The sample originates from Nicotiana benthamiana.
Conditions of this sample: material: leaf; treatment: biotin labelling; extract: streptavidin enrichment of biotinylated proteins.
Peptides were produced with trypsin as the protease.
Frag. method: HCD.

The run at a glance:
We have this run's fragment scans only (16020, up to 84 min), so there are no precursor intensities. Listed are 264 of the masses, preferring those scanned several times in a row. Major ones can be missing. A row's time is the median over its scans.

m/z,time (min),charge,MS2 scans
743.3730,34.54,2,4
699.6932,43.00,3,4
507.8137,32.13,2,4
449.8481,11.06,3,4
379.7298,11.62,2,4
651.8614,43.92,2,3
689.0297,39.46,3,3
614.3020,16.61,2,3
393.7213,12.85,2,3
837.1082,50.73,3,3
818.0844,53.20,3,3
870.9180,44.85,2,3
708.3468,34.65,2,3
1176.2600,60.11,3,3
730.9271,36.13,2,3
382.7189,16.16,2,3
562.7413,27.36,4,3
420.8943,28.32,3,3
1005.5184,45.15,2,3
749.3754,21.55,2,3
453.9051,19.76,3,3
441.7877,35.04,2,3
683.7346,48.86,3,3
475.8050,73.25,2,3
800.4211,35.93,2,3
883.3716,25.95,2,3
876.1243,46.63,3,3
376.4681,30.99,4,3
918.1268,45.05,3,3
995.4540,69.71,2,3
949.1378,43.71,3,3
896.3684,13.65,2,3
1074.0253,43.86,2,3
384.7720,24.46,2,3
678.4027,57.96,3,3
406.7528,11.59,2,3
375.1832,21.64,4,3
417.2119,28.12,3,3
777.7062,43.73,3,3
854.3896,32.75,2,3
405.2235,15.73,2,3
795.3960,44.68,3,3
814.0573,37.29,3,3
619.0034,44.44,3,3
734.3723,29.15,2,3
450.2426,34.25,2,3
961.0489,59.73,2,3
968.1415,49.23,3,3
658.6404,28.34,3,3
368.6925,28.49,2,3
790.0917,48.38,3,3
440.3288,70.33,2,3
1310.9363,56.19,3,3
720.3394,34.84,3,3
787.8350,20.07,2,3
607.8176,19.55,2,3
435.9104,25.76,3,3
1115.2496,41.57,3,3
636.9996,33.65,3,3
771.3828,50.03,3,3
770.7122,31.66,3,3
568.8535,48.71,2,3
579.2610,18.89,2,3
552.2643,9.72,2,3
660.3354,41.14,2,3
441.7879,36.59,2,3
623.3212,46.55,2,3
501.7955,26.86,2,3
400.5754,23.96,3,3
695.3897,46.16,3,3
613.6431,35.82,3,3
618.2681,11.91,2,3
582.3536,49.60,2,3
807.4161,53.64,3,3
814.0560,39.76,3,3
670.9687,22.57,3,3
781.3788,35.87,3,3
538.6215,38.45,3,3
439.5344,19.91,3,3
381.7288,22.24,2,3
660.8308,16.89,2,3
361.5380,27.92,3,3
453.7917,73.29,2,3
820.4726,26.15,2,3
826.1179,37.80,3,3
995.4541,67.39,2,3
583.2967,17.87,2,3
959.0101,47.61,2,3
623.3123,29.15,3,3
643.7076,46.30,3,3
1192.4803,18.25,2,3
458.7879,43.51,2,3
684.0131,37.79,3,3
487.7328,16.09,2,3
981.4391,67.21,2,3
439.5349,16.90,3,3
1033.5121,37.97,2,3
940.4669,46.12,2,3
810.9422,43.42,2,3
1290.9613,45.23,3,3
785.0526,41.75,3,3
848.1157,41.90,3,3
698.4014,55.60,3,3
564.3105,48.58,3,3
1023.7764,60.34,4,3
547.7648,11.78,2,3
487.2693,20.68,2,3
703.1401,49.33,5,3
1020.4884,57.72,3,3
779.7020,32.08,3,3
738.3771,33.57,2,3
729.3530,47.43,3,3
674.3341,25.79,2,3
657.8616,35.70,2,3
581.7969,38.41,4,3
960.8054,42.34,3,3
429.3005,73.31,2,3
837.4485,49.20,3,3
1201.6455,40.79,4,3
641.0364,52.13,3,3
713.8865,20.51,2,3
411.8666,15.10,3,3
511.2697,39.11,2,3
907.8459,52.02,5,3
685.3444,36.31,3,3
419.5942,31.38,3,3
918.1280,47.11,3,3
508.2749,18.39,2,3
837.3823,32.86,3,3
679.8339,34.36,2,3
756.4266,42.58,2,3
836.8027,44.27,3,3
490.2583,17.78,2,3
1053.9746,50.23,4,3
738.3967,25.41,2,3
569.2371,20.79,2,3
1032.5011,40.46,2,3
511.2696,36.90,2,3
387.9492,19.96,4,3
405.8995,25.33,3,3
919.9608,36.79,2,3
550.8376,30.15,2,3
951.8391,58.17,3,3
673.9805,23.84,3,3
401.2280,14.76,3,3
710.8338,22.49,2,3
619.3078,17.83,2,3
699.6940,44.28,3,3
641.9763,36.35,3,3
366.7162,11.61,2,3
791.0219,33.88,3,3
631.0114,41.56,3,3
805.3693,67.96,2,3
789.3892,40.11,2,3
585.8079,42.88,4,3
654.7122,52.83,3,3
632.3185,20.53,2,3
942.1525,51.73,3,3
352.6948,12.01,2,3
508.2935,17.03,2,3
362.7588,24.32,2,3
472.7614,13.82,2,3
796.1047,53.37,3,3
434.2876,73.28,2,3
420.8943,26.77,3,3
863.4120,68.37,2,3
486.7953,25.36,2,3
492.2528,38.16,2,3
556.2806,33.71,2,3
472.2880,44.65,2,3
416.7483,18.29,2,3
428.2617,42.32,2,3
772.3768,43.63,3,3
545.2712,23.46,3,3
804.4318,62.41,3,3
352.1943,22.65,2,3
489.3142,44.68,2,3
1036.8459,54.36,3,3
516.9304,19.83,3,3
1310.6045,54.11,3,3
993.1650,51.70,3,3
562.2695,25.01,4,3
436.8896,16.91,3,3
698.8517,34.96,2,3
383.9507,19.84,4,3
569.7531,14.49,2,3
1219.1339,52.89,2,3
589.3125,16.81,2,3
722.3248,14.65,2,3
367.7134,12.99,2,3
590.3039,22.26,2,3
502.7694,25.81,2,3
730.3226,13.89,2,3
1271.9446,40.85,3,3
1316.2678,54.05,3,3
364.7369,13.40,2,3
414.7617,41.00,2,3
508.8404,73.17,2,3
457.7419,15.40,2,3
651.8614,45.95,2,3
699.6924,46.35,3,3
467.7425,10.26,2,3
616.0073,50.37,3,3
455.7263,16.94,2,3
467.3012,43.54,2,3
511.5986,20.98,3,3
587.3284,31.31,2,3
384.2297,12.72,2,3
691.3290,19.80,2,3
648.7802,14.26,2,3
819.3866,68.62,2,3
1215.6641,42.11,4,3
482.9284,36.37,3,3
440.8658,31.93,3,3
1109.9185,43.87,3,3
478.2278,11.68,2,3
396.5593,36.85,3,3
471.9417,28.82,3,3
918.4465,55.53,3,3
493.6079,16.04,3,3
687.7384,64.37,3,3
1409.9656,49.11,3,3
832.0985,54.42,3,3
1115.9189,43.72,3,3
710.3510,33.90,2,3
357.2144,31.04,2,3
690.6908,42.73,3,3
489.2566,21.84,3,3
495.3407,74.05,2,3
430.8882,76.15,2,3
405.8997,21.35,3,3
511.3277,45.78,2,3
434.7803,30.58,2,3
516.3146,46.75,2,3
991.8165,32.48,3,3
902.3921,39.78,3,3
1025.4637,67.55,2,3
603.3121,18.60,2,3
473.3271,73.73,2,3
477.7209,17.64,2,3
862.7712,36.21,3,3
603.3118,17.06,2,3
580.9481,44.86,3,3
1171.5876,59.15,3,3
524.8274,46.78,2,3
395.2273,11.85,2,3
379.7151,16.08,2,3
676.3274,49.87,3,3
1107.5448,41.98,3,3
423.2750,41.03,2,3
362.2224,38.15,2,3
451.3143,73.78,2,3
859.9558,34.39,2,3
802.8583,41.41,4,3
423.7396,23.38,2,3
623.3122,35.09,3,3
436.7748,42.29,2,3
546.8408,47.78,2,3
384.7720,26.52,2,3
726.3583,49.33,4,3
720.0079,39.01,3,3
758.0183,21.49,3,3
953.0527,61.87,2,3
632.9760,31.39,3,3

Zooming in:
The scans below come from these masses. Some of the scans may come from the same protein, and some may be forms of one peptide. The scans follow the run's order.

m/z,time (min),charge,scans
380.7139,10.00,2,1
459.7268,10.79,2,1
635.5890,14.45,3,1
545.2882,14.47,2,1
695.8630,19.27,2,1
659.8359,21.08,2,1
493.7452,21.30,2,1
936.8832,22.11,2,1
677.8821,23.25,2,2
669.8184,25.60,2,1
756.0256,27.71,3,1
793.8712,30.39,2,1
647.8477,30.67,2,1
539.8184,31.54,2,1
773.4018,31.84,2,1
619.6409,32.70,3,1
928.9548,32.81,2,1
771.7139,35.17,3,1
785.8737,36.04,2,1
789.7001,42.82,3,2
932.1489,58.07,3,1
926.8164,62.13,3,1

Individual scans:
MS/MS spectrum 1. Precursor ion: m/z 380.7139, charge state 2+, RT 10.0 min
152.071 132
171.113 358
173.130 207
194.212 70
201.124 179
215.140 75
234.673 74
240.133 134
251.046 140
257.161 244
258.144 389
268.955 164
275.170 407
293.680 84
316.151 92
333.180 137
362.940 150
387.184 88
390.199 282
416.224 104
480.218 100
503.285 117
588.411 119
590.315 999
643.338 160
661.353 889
Top hit: VASLDQK
Confidence: 99%
Source protein: Binding partner of ACD11 1 (LOC107822317, A0A1S4CT85, Nicotiana tabacum)
Peak identities:
275.170	y2
390.199	y3
503.285	y4
590.315	y5
661.353	y6
171.113	b2
258.144	b3
257.161	y2-18
643.338	y6-18
240.133	b3-18
173.130	SL-28 internal
201.124	SL internal
316.151	SLD internal

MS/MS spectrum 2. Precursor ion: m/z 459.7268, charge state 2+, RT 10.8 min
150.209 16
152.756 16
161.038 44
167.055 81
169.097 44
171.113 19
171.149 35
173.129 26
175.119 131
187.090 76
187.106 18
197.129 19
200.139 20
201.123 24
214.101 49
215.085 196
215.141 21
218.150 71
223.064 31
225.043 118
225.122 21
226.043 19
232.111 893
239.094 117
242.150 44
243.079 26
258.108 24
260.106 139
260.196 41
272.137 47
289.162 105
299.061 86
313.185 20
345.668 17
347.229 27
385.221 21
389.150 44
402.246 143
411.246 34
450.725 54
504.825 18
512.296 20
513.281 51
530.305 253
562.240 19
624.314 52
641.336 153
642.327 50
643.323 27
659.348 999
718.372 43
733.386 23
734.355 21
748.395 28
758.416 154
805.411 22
Top hit: C(+57.02)VEQINR
Confidence: 99%
Source protein: Hsp70-Hsp90 organizing protein 3-like (LOC107764535, A0AC58TQY0, Nicotiana tabacum)
Peak identities:
175.119	y1
289.162	y2
402.246	y3
530.305	y4
659.348	y5
758.416	y6
260.106	b2
389.150	b3
272.137	y2-17
385.221	y3-17
512.296	y4-18
513.281	y4-17
641.336	y5-18
642.327	y5-17
232.111	a2
450.725	precursor-18^2
242.150	QI internal
258.108	EQ internal

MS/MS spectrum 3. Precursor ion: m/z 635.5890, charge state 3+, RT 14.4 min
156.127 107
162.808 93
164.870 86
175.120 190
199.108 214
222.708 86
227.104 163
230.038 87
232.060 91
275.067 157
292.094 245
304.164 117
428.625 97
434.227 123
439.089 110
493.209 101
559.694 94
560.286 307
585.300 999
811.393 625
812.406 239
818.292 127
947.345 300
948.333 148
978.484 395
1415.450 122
Top hit: M(+15.99)PEEEDAEM(+15.99)PEPSPER
Confidence: 90%
Source protein: Hsp70-Hsp90 organizing protein 3-like (LOC107764535, A0AC58TQY0, Nicotiana tabacum)
Peak identities:
175.120	y1
304.164	y2
585.300	y5
811.393	y7
818.292	b7
947.345	b8
199.108	PE-28 internal
227.104	PE internal

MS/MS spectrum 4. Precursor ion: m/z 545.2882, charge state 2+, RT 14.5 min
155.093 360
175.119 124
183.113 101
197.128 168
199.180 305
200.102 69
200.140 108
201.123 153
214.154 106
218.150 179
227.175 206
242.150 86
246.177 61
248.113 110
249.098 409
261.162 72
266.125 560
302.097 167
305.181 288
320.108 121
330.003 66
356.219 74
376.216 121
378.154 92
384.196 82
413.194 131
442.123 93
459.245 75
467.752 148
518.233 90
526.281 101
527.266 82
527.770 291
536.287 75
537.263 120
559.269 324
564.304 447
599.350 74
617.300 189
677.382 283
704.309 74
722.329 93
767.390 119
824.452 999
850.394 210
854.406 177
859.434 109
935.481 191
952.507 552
Top hit: HQFISTASAK
Confidence: 99%
Source protein: Binding partner of ACD11 1 (LOC107822317, A0A1S4CT85, Nicotiana tabacum)
Peak identities:
218.150	y2
305.181	y3
376.216	y4
564.304	y6
677.382	y7
824.452	y8
952.507	y9
266.125	b2
413.194	b3
526.281	b4
200.140	y2-18
201.123	y2-17
935.481	y9-17
467.752	y9-18^2
248.113	b2-18
249.098	b2-17
767.390	b7-18
384.196	b7-18^2
854.406	b8-18
536.287	precursor-18^2
261.162	FI internal

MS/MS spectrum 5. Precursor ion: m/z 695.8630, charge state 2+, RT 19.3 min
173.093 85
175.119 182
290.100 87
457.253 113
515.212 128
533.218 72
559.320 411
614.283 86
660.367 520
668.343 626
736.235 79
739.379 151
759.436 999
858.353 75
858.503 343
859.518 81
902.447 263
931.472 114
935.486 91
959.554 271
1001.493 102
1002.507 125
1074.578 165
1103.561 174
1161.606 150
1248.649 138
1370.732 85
Top hit: AASSDTVVTPSSLR
Confidence: 99%
Source protein: dolichyl-diphosphooligosaccharide--protein glycotransferase (LOC104225463, A0A1U7WMS4, Nicotiana sylvestris)
Peak identities:
175.119	y1
559.320	y5
660.367	y6
759.436	y7
858.503	y8
959.554	y9
1074.578	y10
1161.606	y11
1248.649	y12
533.218	b6
515.212	b6-18
614.283	b7-18
290.100	SSD internal

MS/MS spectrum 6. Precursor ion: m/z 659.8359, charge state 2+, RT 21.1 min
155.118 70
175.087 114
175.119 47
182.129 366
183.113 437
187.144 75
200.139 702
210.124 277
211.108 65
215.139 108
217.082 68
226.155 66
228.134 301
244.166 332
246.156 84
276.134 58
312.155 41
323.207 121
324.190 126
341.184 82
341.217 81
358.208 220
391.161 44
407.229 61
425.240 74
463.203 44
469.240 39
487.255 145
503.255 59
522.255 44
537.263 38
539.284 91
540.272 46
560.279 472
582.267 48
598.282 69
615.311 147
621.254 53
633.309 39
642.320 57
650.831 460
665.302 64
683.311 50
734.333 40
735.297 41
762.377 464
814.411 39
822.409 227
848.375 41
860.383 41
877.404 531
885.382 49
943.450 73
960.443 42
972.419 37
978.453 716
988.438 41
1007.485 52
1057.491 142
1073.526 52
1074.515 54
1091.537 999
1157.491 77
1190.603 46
Top hit: QVLTDFQENPK
Confidence: 99%
Source protein: Hsp70-Hsp90 organizing protein 3-like (LOC107764535, A0AC58TQY0, Nicotiana tabacum)
Peak identities:
244.166	y2
358.208	y3
487.255	y4
615.311	y5
762.377	y6
877.404	y7
978.453	y8
1091.537	y9
1190.603	y10
228.134	b2
341.217	b3
226.155	y2-18
341.184	y3-17
469.240	y4-18
598.282	y5-17
860.383	y7-17
960.443	y8-18
1073.526	y9-18
1074.515	y9-17
537.263	y9-18^2
210.124	b2-18
211.108	b2-17
323.207	b3-18
324.190	b3-17
425.240	b4-17
539.284	b5-18
540.272	b5-17
814.411	b7-18
943.450	b8-18
1057.491	b9-18
200.139	a2
650.831	precursor-18^2
187.144	LT-28 internal
215.139	LT internal
217.082	TD internal
276.134	FQ internal
391.161	DFQ internal

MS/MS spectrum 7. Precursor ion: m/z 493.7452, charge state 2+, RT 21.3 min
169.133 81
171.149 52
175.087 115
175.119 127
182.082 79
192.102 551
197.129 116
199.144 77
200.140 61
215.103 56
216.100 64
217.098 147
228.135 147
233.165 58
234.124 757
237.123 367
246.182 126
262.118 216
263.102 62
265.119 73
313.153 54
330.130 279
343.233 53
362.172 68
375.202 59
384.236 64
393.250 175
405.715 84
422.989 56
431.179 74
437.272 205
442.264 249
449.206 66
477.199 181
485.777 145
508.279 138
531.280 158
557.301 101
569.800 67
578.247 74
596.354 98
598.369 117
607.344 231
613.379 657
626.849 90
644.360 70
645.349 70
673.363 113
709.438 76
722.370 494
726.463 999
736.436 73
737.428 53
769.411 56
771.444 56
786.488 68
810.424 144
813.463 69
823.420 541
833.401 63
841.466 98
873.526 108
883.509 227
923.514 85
Top hit: YTDVDFVK
Confidence: 99%
Source protein: Thioredoxin H2 (LOC104242606, A0A1U7XVF0, Nicotiana sylvestris)
Peak identities:
246.182	y2
393.250	y3
508.279	y4
607.344	y5
722.370	y6
823.420	y7
265.119	b2
237.123	a2
330.130	DVD internal
362.172	VDF internal
431.179	TDVD internal
477.199	DVDF internal

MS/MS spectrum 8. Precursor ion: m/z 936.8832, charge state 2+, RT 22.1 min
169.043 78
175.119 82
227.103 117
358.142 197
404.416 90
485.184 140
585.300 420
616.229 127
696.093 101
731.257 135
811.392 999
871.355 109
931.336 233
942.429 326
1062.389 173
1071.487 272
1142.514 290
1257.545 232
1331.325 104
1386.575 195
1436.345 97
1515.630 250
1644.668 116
Compared with scan 3, the neutral mass is about 31.99 Da lighter. The peaks in common include scan 3's y1, y5 and y7.
Top hit: MPEEEDAEMPEPSPER
Confidence: 99%
Source protein: Hsp70-Hsp90 organizing protein 3-like (LOC107764535, A0AC58TQY0, Nicotiana tabacum)
Peak identities:
175.119	y1
585.300	y5
811.392	y7
942.429	y8
1071.487	y9
1142.514	y10
1257.545	y11
1386.575	y12
1515.630	y13
1644.668	y14
871.355	y15^2
358.142	b3
616.229	b5
731.257	b6
931.336	b8
1062.389	b9
227.103	PE internal

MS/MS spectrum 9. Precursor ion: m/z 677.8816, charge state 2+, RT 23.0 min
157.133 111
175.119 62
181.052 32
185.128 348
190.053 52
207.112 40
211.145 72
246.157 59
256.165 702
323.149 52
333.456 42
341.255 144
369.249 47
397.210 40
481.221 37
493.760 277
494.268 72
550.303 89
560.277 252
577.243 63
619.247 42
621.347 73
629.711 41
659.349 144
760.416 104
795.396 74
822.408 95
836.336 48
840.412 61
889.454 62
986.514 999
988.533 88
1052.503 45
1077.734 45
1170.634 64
Top hit: LAALPEGLKDAEK
Confidence: 99%
Source protein: Hsp70-Hsp90 organizing protein 3-like (LOC107764535, A0AC58TQY0, Nicotiana tabacum)
Peak identities:
760.416	y7
889.454	y8
986.514	y9
493.760	y9^2
550.303	y10^2
1170.634	y11
185.128	b2
256.165	b3
369.249	b4
157.133	a2
341.255	a4
211.145	LP internal
397.210	LPEG internal

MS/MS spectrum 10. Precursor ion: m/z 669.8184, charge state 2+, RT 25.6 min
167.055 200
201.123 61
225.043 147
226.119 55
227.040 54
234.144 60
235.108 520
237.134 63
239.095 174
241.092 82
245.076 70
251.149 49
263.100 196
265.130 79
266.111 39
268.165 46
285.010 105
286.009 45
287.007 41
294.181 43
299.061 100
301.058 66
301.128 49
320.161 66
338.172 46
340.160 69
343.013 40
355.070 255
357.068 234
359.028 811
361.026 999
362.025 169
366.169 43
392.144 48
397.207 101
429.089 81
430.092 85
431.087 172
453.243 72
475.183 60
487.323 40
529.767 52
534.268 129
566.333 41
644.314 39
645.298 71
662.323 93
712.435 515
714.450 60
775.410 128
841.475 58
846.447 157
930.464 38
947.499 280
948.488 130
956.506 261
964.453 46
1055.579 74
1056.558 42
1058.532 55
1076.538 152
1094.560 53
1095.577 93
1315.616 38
Top hit: DFETAIQHYSK
Confidence: 99%
Source protein: Hsp70-Hsp90 organizing protein 3-like (LOC107764535, A0AC58TQY0, Nicotiana tabacum)
Peak identities:
234.144	y2
397.207	y3
534.268	y4
662.323	y5
775.410	y6
846.447	y7
947.499	y8
1076.538	y9
263.100	b2
392.144	b3
644.314	y5-18
645.298	y5-17
930.464	y8-17
1058.532	y9-18
529.767	y9-18^2
475.183	b4-18
235.108	a2

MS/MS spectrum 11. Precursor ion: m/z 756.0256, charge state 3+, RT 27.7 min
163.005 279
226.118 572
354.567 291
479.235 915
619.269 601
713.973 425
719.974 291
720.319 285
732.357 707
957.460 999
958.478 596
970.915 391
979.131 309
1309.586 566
Top hit: KELEQQEYFNPQIADEER
Confidence: 60%
Could also be: none of these (40%)
Source protein: Hsp70-Hsp90 organizing protein 3-like (LOC107764535, A0AC58TQY0, Nicotiana tabacum), if the peptide is right
Peak identities:
619.269	y5
732.357	y6
957.460	y8
479.235	y8^2
1309.586	b10
226.118	PQ internal

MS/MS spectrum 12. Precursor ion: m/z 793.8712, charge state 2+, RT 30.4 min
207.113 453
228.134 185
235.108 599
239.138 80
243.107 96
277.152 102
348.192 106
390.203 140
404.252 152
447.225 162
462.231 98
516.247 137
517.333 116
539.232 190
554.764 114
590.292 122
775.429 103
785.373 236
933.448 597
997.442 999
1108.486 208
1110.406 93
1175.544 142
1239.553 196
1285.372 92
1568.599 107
Top hit: AYLNQPDFVNM(+15.99)MK
Confidence: 50%
Could also be: AYLNQPDFVNMM(+15.99)K (50%)
Too few site-determining ions to place the modification firmly.
Source protein: Hsp70-Hsp90 organizing protein 3-like (LOC107764535, A0AC58TQY0, Nicotiana tabacum)
Peak identities for the first candidate:
539.232	y4
785.373	y6
997.442	y8
1239.553	y10
235.108	b2
348.192	b3
462.231	b4
590.292	b5
933.448	y8-64
1108.486	y9-17
1175.544	y10-64
207.113	a2
228.134	LN internal
243.107	NQ internal
277.152	YL internal

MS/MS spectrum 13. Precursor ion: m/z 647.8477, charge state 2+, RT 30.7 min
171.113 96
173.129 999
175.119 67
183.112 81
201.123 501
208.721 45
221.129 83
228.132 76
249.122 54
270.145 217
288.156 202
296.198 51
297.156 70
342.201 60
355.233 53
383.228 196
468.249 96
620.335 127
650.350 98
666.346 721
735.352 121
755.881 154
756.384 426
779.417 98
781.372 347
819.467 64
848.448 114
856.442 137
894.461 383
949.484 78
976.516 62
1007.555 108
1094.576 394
Top hit: SLSLLDPTYASK
Confidence: 99%
Source protein: dolichyl-diphosphooligosaccharide--protein glycotransferase (LOC104225463, A0A1U7WMS4, Nicotiana sylvestris)
Peak identities:
468.249	y4
666.346	y6
781.372	y7
894.461	y8
1007.555	y9
1094.576	y10
201.123	b2
288.156	b3
183.112	b2-18
270.145	b3-18
383.228	b4-18
173.129	a2
342.201	LLD internal

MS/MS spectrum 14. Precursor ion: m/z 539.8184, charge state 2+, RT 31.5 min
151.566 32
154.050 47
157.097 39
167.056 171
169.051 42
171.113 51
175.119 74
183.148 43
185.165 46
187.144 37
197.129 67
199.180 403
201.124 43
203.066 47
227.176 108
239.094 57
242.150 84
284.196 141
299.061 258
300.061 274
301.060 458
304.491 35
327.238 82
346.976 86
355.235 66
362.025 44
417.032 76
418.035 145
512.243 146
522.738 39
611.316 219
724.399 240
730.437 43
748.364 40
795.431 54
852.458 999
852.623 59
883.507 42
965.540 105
Top hit: LLGALVSSYR
Confidence: 75%
Could also be: none of these (25%)
Peak identities:
175.119	y1
512.243	y4
611.316	y5
724.399	y6
795.431	y7
852.458	y8
965.540	y9
227.176	b2
284.196	b3
355.235	b4
199.180	a2
327.238	a4
171.113	LG internal
242.150	LGA internal

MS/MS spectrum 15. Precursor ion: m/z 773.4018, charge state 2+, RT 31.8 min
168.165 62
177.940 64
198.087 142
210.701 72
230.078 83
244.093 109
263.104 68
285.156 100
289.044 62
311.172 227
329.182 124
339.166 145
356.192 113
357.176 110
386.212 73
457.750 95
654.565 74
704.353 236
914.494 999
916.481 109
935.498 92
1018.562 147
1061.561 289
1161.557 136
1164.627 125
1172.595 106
Top hit: EGGLQFPITNDNIK
Confidence: 90%
Source protein: Premnaspirodiene oxygenase (LOC107827130, A0A1S4D8F0, Nicotiana tabacum)
Peak identities:
704.353	y6
914.494	y8
457.750	y8^2
1061.561	y9
244.093	b3
357.176	b4
1172.595	y10-17
339.166	b4-18
329.182	a4
230.078	ND internal
356.192	GGLQ internal

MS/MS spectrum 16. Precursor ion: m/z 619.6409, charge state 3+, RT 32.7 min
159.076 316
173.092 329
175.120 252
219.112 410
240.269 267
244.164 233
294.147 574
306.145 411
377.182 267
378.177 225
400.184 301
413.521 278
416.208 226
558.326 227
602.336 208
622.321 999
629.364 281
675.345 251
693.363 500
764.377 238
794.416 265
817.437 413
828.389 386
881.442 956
Top hit: SAFAAAEQTVSTAGSAIM(+15.99)K
Confidence: 90%
Source protein: Binding partner of ACD11 1 (LOC107822317, A0A1S4CT85, Nicotiana tabacum)
Peak identities:
294.147	y2
622.321	y6
693.363	y7
794.416	y8
881.442	y9
159.076	b2
306.145	b3
377.182	b4
558.326	y6-64
629.364	y7-64
675.345	y7-18
817.437	y9-64
173.092	TA internal
219.112	AF internal
400.184	AAEQ internal

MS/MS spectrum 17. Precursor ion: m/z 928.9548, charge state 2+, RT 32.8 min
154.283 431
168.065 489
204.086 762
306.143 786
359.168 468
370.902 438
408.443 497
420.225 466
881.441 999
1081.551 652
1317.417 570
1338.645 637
Top hit: SAFAAAEQTVSTAGSAIM(+15.99)K
Confidence: 60%
Could also be: none of these (40%)
Source protein: Binding partner of ACD11 1 (LOC107822317, A0A1S4CT85, Nicotiana tabacum), if the peptide is right
Peak identities:
881.441	y9
1081.551	y11
1338.645	y13
306.143	b3
359.168	b4-18

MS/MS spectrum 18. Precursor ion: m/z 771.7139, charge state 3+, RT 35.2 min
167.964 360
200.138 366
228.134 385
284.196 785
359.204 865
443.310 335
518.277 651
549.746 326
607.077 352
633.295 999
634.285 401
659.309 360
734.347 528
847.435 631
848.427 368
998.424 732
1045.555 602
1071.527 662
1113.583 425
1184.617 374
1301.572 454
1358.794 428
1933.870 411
Top hit: (-17.03)-QAKAM(+15.99)QDPEIQNILTDPVM(+15.99)R
Confidence: 90%
Source protein: a variant or close relative of Hsp70-Hsp90 organizing protein 3-like (LOC107764535, A0AC58TQY0, Nicotiana tabacum)
Peak identities:
518.277	y4
633.295	y5
734.347	y6
847.435	y7
998.424	b9
1184.617	y10-18

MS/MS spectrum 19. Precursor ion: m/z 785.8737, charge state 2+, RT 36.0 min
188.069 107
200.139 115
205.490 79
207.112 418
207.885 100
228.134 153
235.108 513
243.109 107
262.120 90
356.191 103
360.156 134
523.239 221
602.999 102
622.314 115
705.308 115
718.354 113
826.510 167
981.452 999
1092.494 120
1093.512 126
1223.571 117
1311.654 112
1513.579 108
Top hit: AYLNQPDFVNMMK
Confidence: 90%
Source protein: Hsp70-Hsp90 organizing protein 3-like (LOC107764535, A0AC58TQY0, Nicotiana tabacum)
Peak identities:
523.239	y4
622.314	y5
981.452	y8
1223.571	y10
235.108	b2
1092.494	y9-17
207.112	a2
200.139	LN-28 internal
228.134	LN internal
243.109	NQ internal
360.156	PDF internal

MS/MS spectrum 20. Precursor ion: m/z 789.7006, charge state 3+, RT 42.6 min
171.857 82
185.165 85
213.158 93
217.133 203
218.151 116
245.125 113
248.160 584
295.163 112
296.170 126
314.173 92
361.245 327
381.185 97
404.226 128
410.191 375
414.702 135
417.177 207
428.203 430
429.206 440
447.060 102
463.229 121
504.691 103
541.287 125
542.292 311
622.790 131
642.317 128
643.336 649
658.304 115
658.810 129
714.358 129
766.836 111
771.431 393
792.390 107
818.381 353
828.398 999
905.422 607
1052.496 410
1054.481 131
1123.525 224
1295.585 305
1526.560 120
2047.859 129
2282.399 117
Top hit: SRGPASSANPFGDAFSGPEMWAK
Confidence: 99%
Source protein: Hsp70-Hsp90 organizing protein 3-like (LOC107764535, A0AC58TQY0, Nicotiana tabacum)
Peak identities:
218.151	y2
404.226	y3
381.185	y6^2
818.381	y7
905.422	y8
1052.496	y9
1123.525	y10
1295.585	y12
714.358	b8
828.398	b9
414.702	b9^2
463.229	b10^2
622.790	b13^2
658.304	b14^2
766.836	b16-17^2
417.177	PFGD internal
658.810	b14^2 13C

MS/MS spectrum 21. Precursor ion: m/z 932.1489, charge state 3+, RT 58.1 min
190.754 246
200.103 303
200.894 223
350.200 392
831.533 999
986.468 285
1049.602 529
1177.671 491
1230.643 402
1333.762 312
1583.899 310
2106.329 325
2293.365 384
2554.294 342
Top hit: IDVDELSDVAQEFGVQAM(+15.99)PTFLLLK
Confidence: 60%
Could also be: none of these (40%)
Source protein: Thioredoxin H2 (LOC104242606, A0A1U7XVF0, Nicotiana sylvestris), if the peptide is right
Peak identities:
831.533	y7
1049.602	y9
1177.671	y10
1333.762	y12
986.468	b9
200.103	AQ internal

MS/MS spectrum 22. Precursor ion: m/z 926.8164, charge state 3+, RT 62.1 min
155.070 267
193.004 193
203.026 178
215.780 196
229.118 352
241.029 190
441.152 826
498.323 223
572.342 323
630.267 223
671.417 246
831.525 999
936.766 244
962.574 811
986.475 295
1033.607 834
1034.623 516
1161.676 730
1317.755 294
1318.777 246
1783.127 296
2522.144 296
Top hit: IDVDELSDVAQEFGVQAMPTFLLLK
Confidence: 90%
Source protein: Thioredoxin H2 (LOC104242606, A0A1U7XVF0, Nicotiana sylvestris)
Peak identities:
831.525	y7
962.574	y8
1033.607	y9
1161.676	y10
1317.755	y12
229.118	b2
986.475	b9
572.342	y10-18^2

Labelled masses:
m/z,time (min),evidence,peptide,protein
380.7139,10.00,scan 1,VASLDQK,Binding partner of ACD11 1 (A0A1S4CT85)
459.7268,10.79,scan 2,C(+57.02)VEQINR,Hsp70-Hsp90 organizing protein 3-like (A0AC58TQY0)
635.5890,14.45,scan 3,M(+15.99)PEEEDAEM(+15.99)PEPSPER,Hsp70-Hsp90 organizing protein 3-like (A0AC58TQY0)
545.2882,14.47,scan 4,HQFISTASAK,Binding partner of ACD11 1 (A0A1S4CT85)
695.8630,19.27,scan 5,AASSDTVVTPSSLR,dolichyl-diphosphooligosaccharide--protein glycotransferase (A0A1U7WMS4)
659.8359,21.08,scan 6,QVLTDFQENPK,Hsp70-Hsp90 organizing protein 3-like (A0AC58TQY0)
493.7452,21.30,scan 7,YTDVDFVK,Thioredoxin H2 (A0A1U7XVF0)
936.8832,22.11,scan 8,MPEEEDAEMPEPSPER,Hsp70-Hsp90 organizing protein 3-like (A0AC58TQY0)
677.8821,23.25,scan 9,LAALPEGLKDAEK,Hsp70-Hsp90 organizing protein 3-like (A0AC58TQY0)
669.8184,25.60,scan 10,DFETAIQHYSK,Hsp70-Hsp90 organizing protein 3-like (A0AC58TQY0)
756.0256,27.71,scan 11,KELEQQEYFNPQIADEER (uncertain),"Hsp70-Hsp90 organizing protein 3-like (A0AC58TQY0), if the peptide is right"
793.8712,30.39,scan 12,AYLNQPDFVNM(+15.99)MK (site uncertain),Hsp70-Hsp90 organizing protein 3-like (A0AC58TQY0)
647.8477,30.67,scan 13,SLSLLDPTYASK,dolichyl-diphosphooligosaccharide--protein glycotransferase (A0A1U7WMS4)
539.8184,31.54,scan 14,LLGALVSSYR (uncertain),-
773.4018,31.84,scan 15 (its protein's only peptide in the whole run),EGGLQFPITNDNIK,Premnaspirodiene oxygenase (A0A1S4D8F0) (rests on one peptide)
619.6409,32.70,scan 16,SAFAAAEQTVSTAGSAIM(+15.99)K,Binding partner of ACD11 1 (A0A1S4CT85)
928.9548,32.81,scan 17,SAFAAAEQTVSTAGSAIM(+15.99)K (uncertain),"Binding partner of ACD11 1 (A0A1S4CT85), if the peptide is right"
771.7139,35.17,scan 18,(-17.03)-QAKAM(+15.99)QDPEIQNILTDPVM(+15.99)R,a variant or close relative of Hsp70-Hsp90 organizing protein 3-like (A0AC58TQY0)
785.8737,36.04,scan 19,AYLNQPDFVNMMK,Hsp70-Hsp90 organizing protein 3-like (A0AC58TQY0)
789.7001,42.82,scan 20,SRGPASSANPFGDAFSGPEMWAK,Hsp70-Hsp90 organizing protein 3-like (A0AC58TQY0)
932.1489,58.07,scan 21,IDVDELSDVAQEFGVQAM(+15.99)PTFLLLK (uncertain),"Thioredoxin H2 (A0A1U7XVF0), if the peptide is right"
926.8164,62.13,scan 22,IDVDELSDVAQEFGVQAMPTFLLLK,Thioredoxin H2 (A0A1U7XVF0)

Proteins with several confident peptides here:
- Scans 1, 4 and 16: 3 peptides of Binding partner of ACD11 1 (LOC107822317, A0A1S4CT85, Nicotiana tabacum). These scans cover residues 136-152 and 185-203 of its 278 residues. Scan 17 may belong here too.
- Scans 2, 3, 6, 8, 9, 10, 12, 18, 19 and 20: 8 peptides of Hsp70-Hsp90 organizing protein 3-like (LOC107764535, A0AC58TQY0, Nicotiana tabacum) or of its close relatives. Scan 11 may belong here too.
- Scans 5 and 13: 2 peptides of dolichyl-diphosphooligosaccharide--protein glycotransferase (LOC104225463, A0A1U7WMS4, Nicotiana sylvestris). These scans cover residues 2-15 and 337-348 of its 772 residues.
- Scans 7 and 22: 2 peptides of Thioredoxin H2 (LOC104242606, A0A1U7XVF0, Nicotiana sylvestris). These scans cover residues 79-111 of its 142 residues. Scan 21 may belong here too.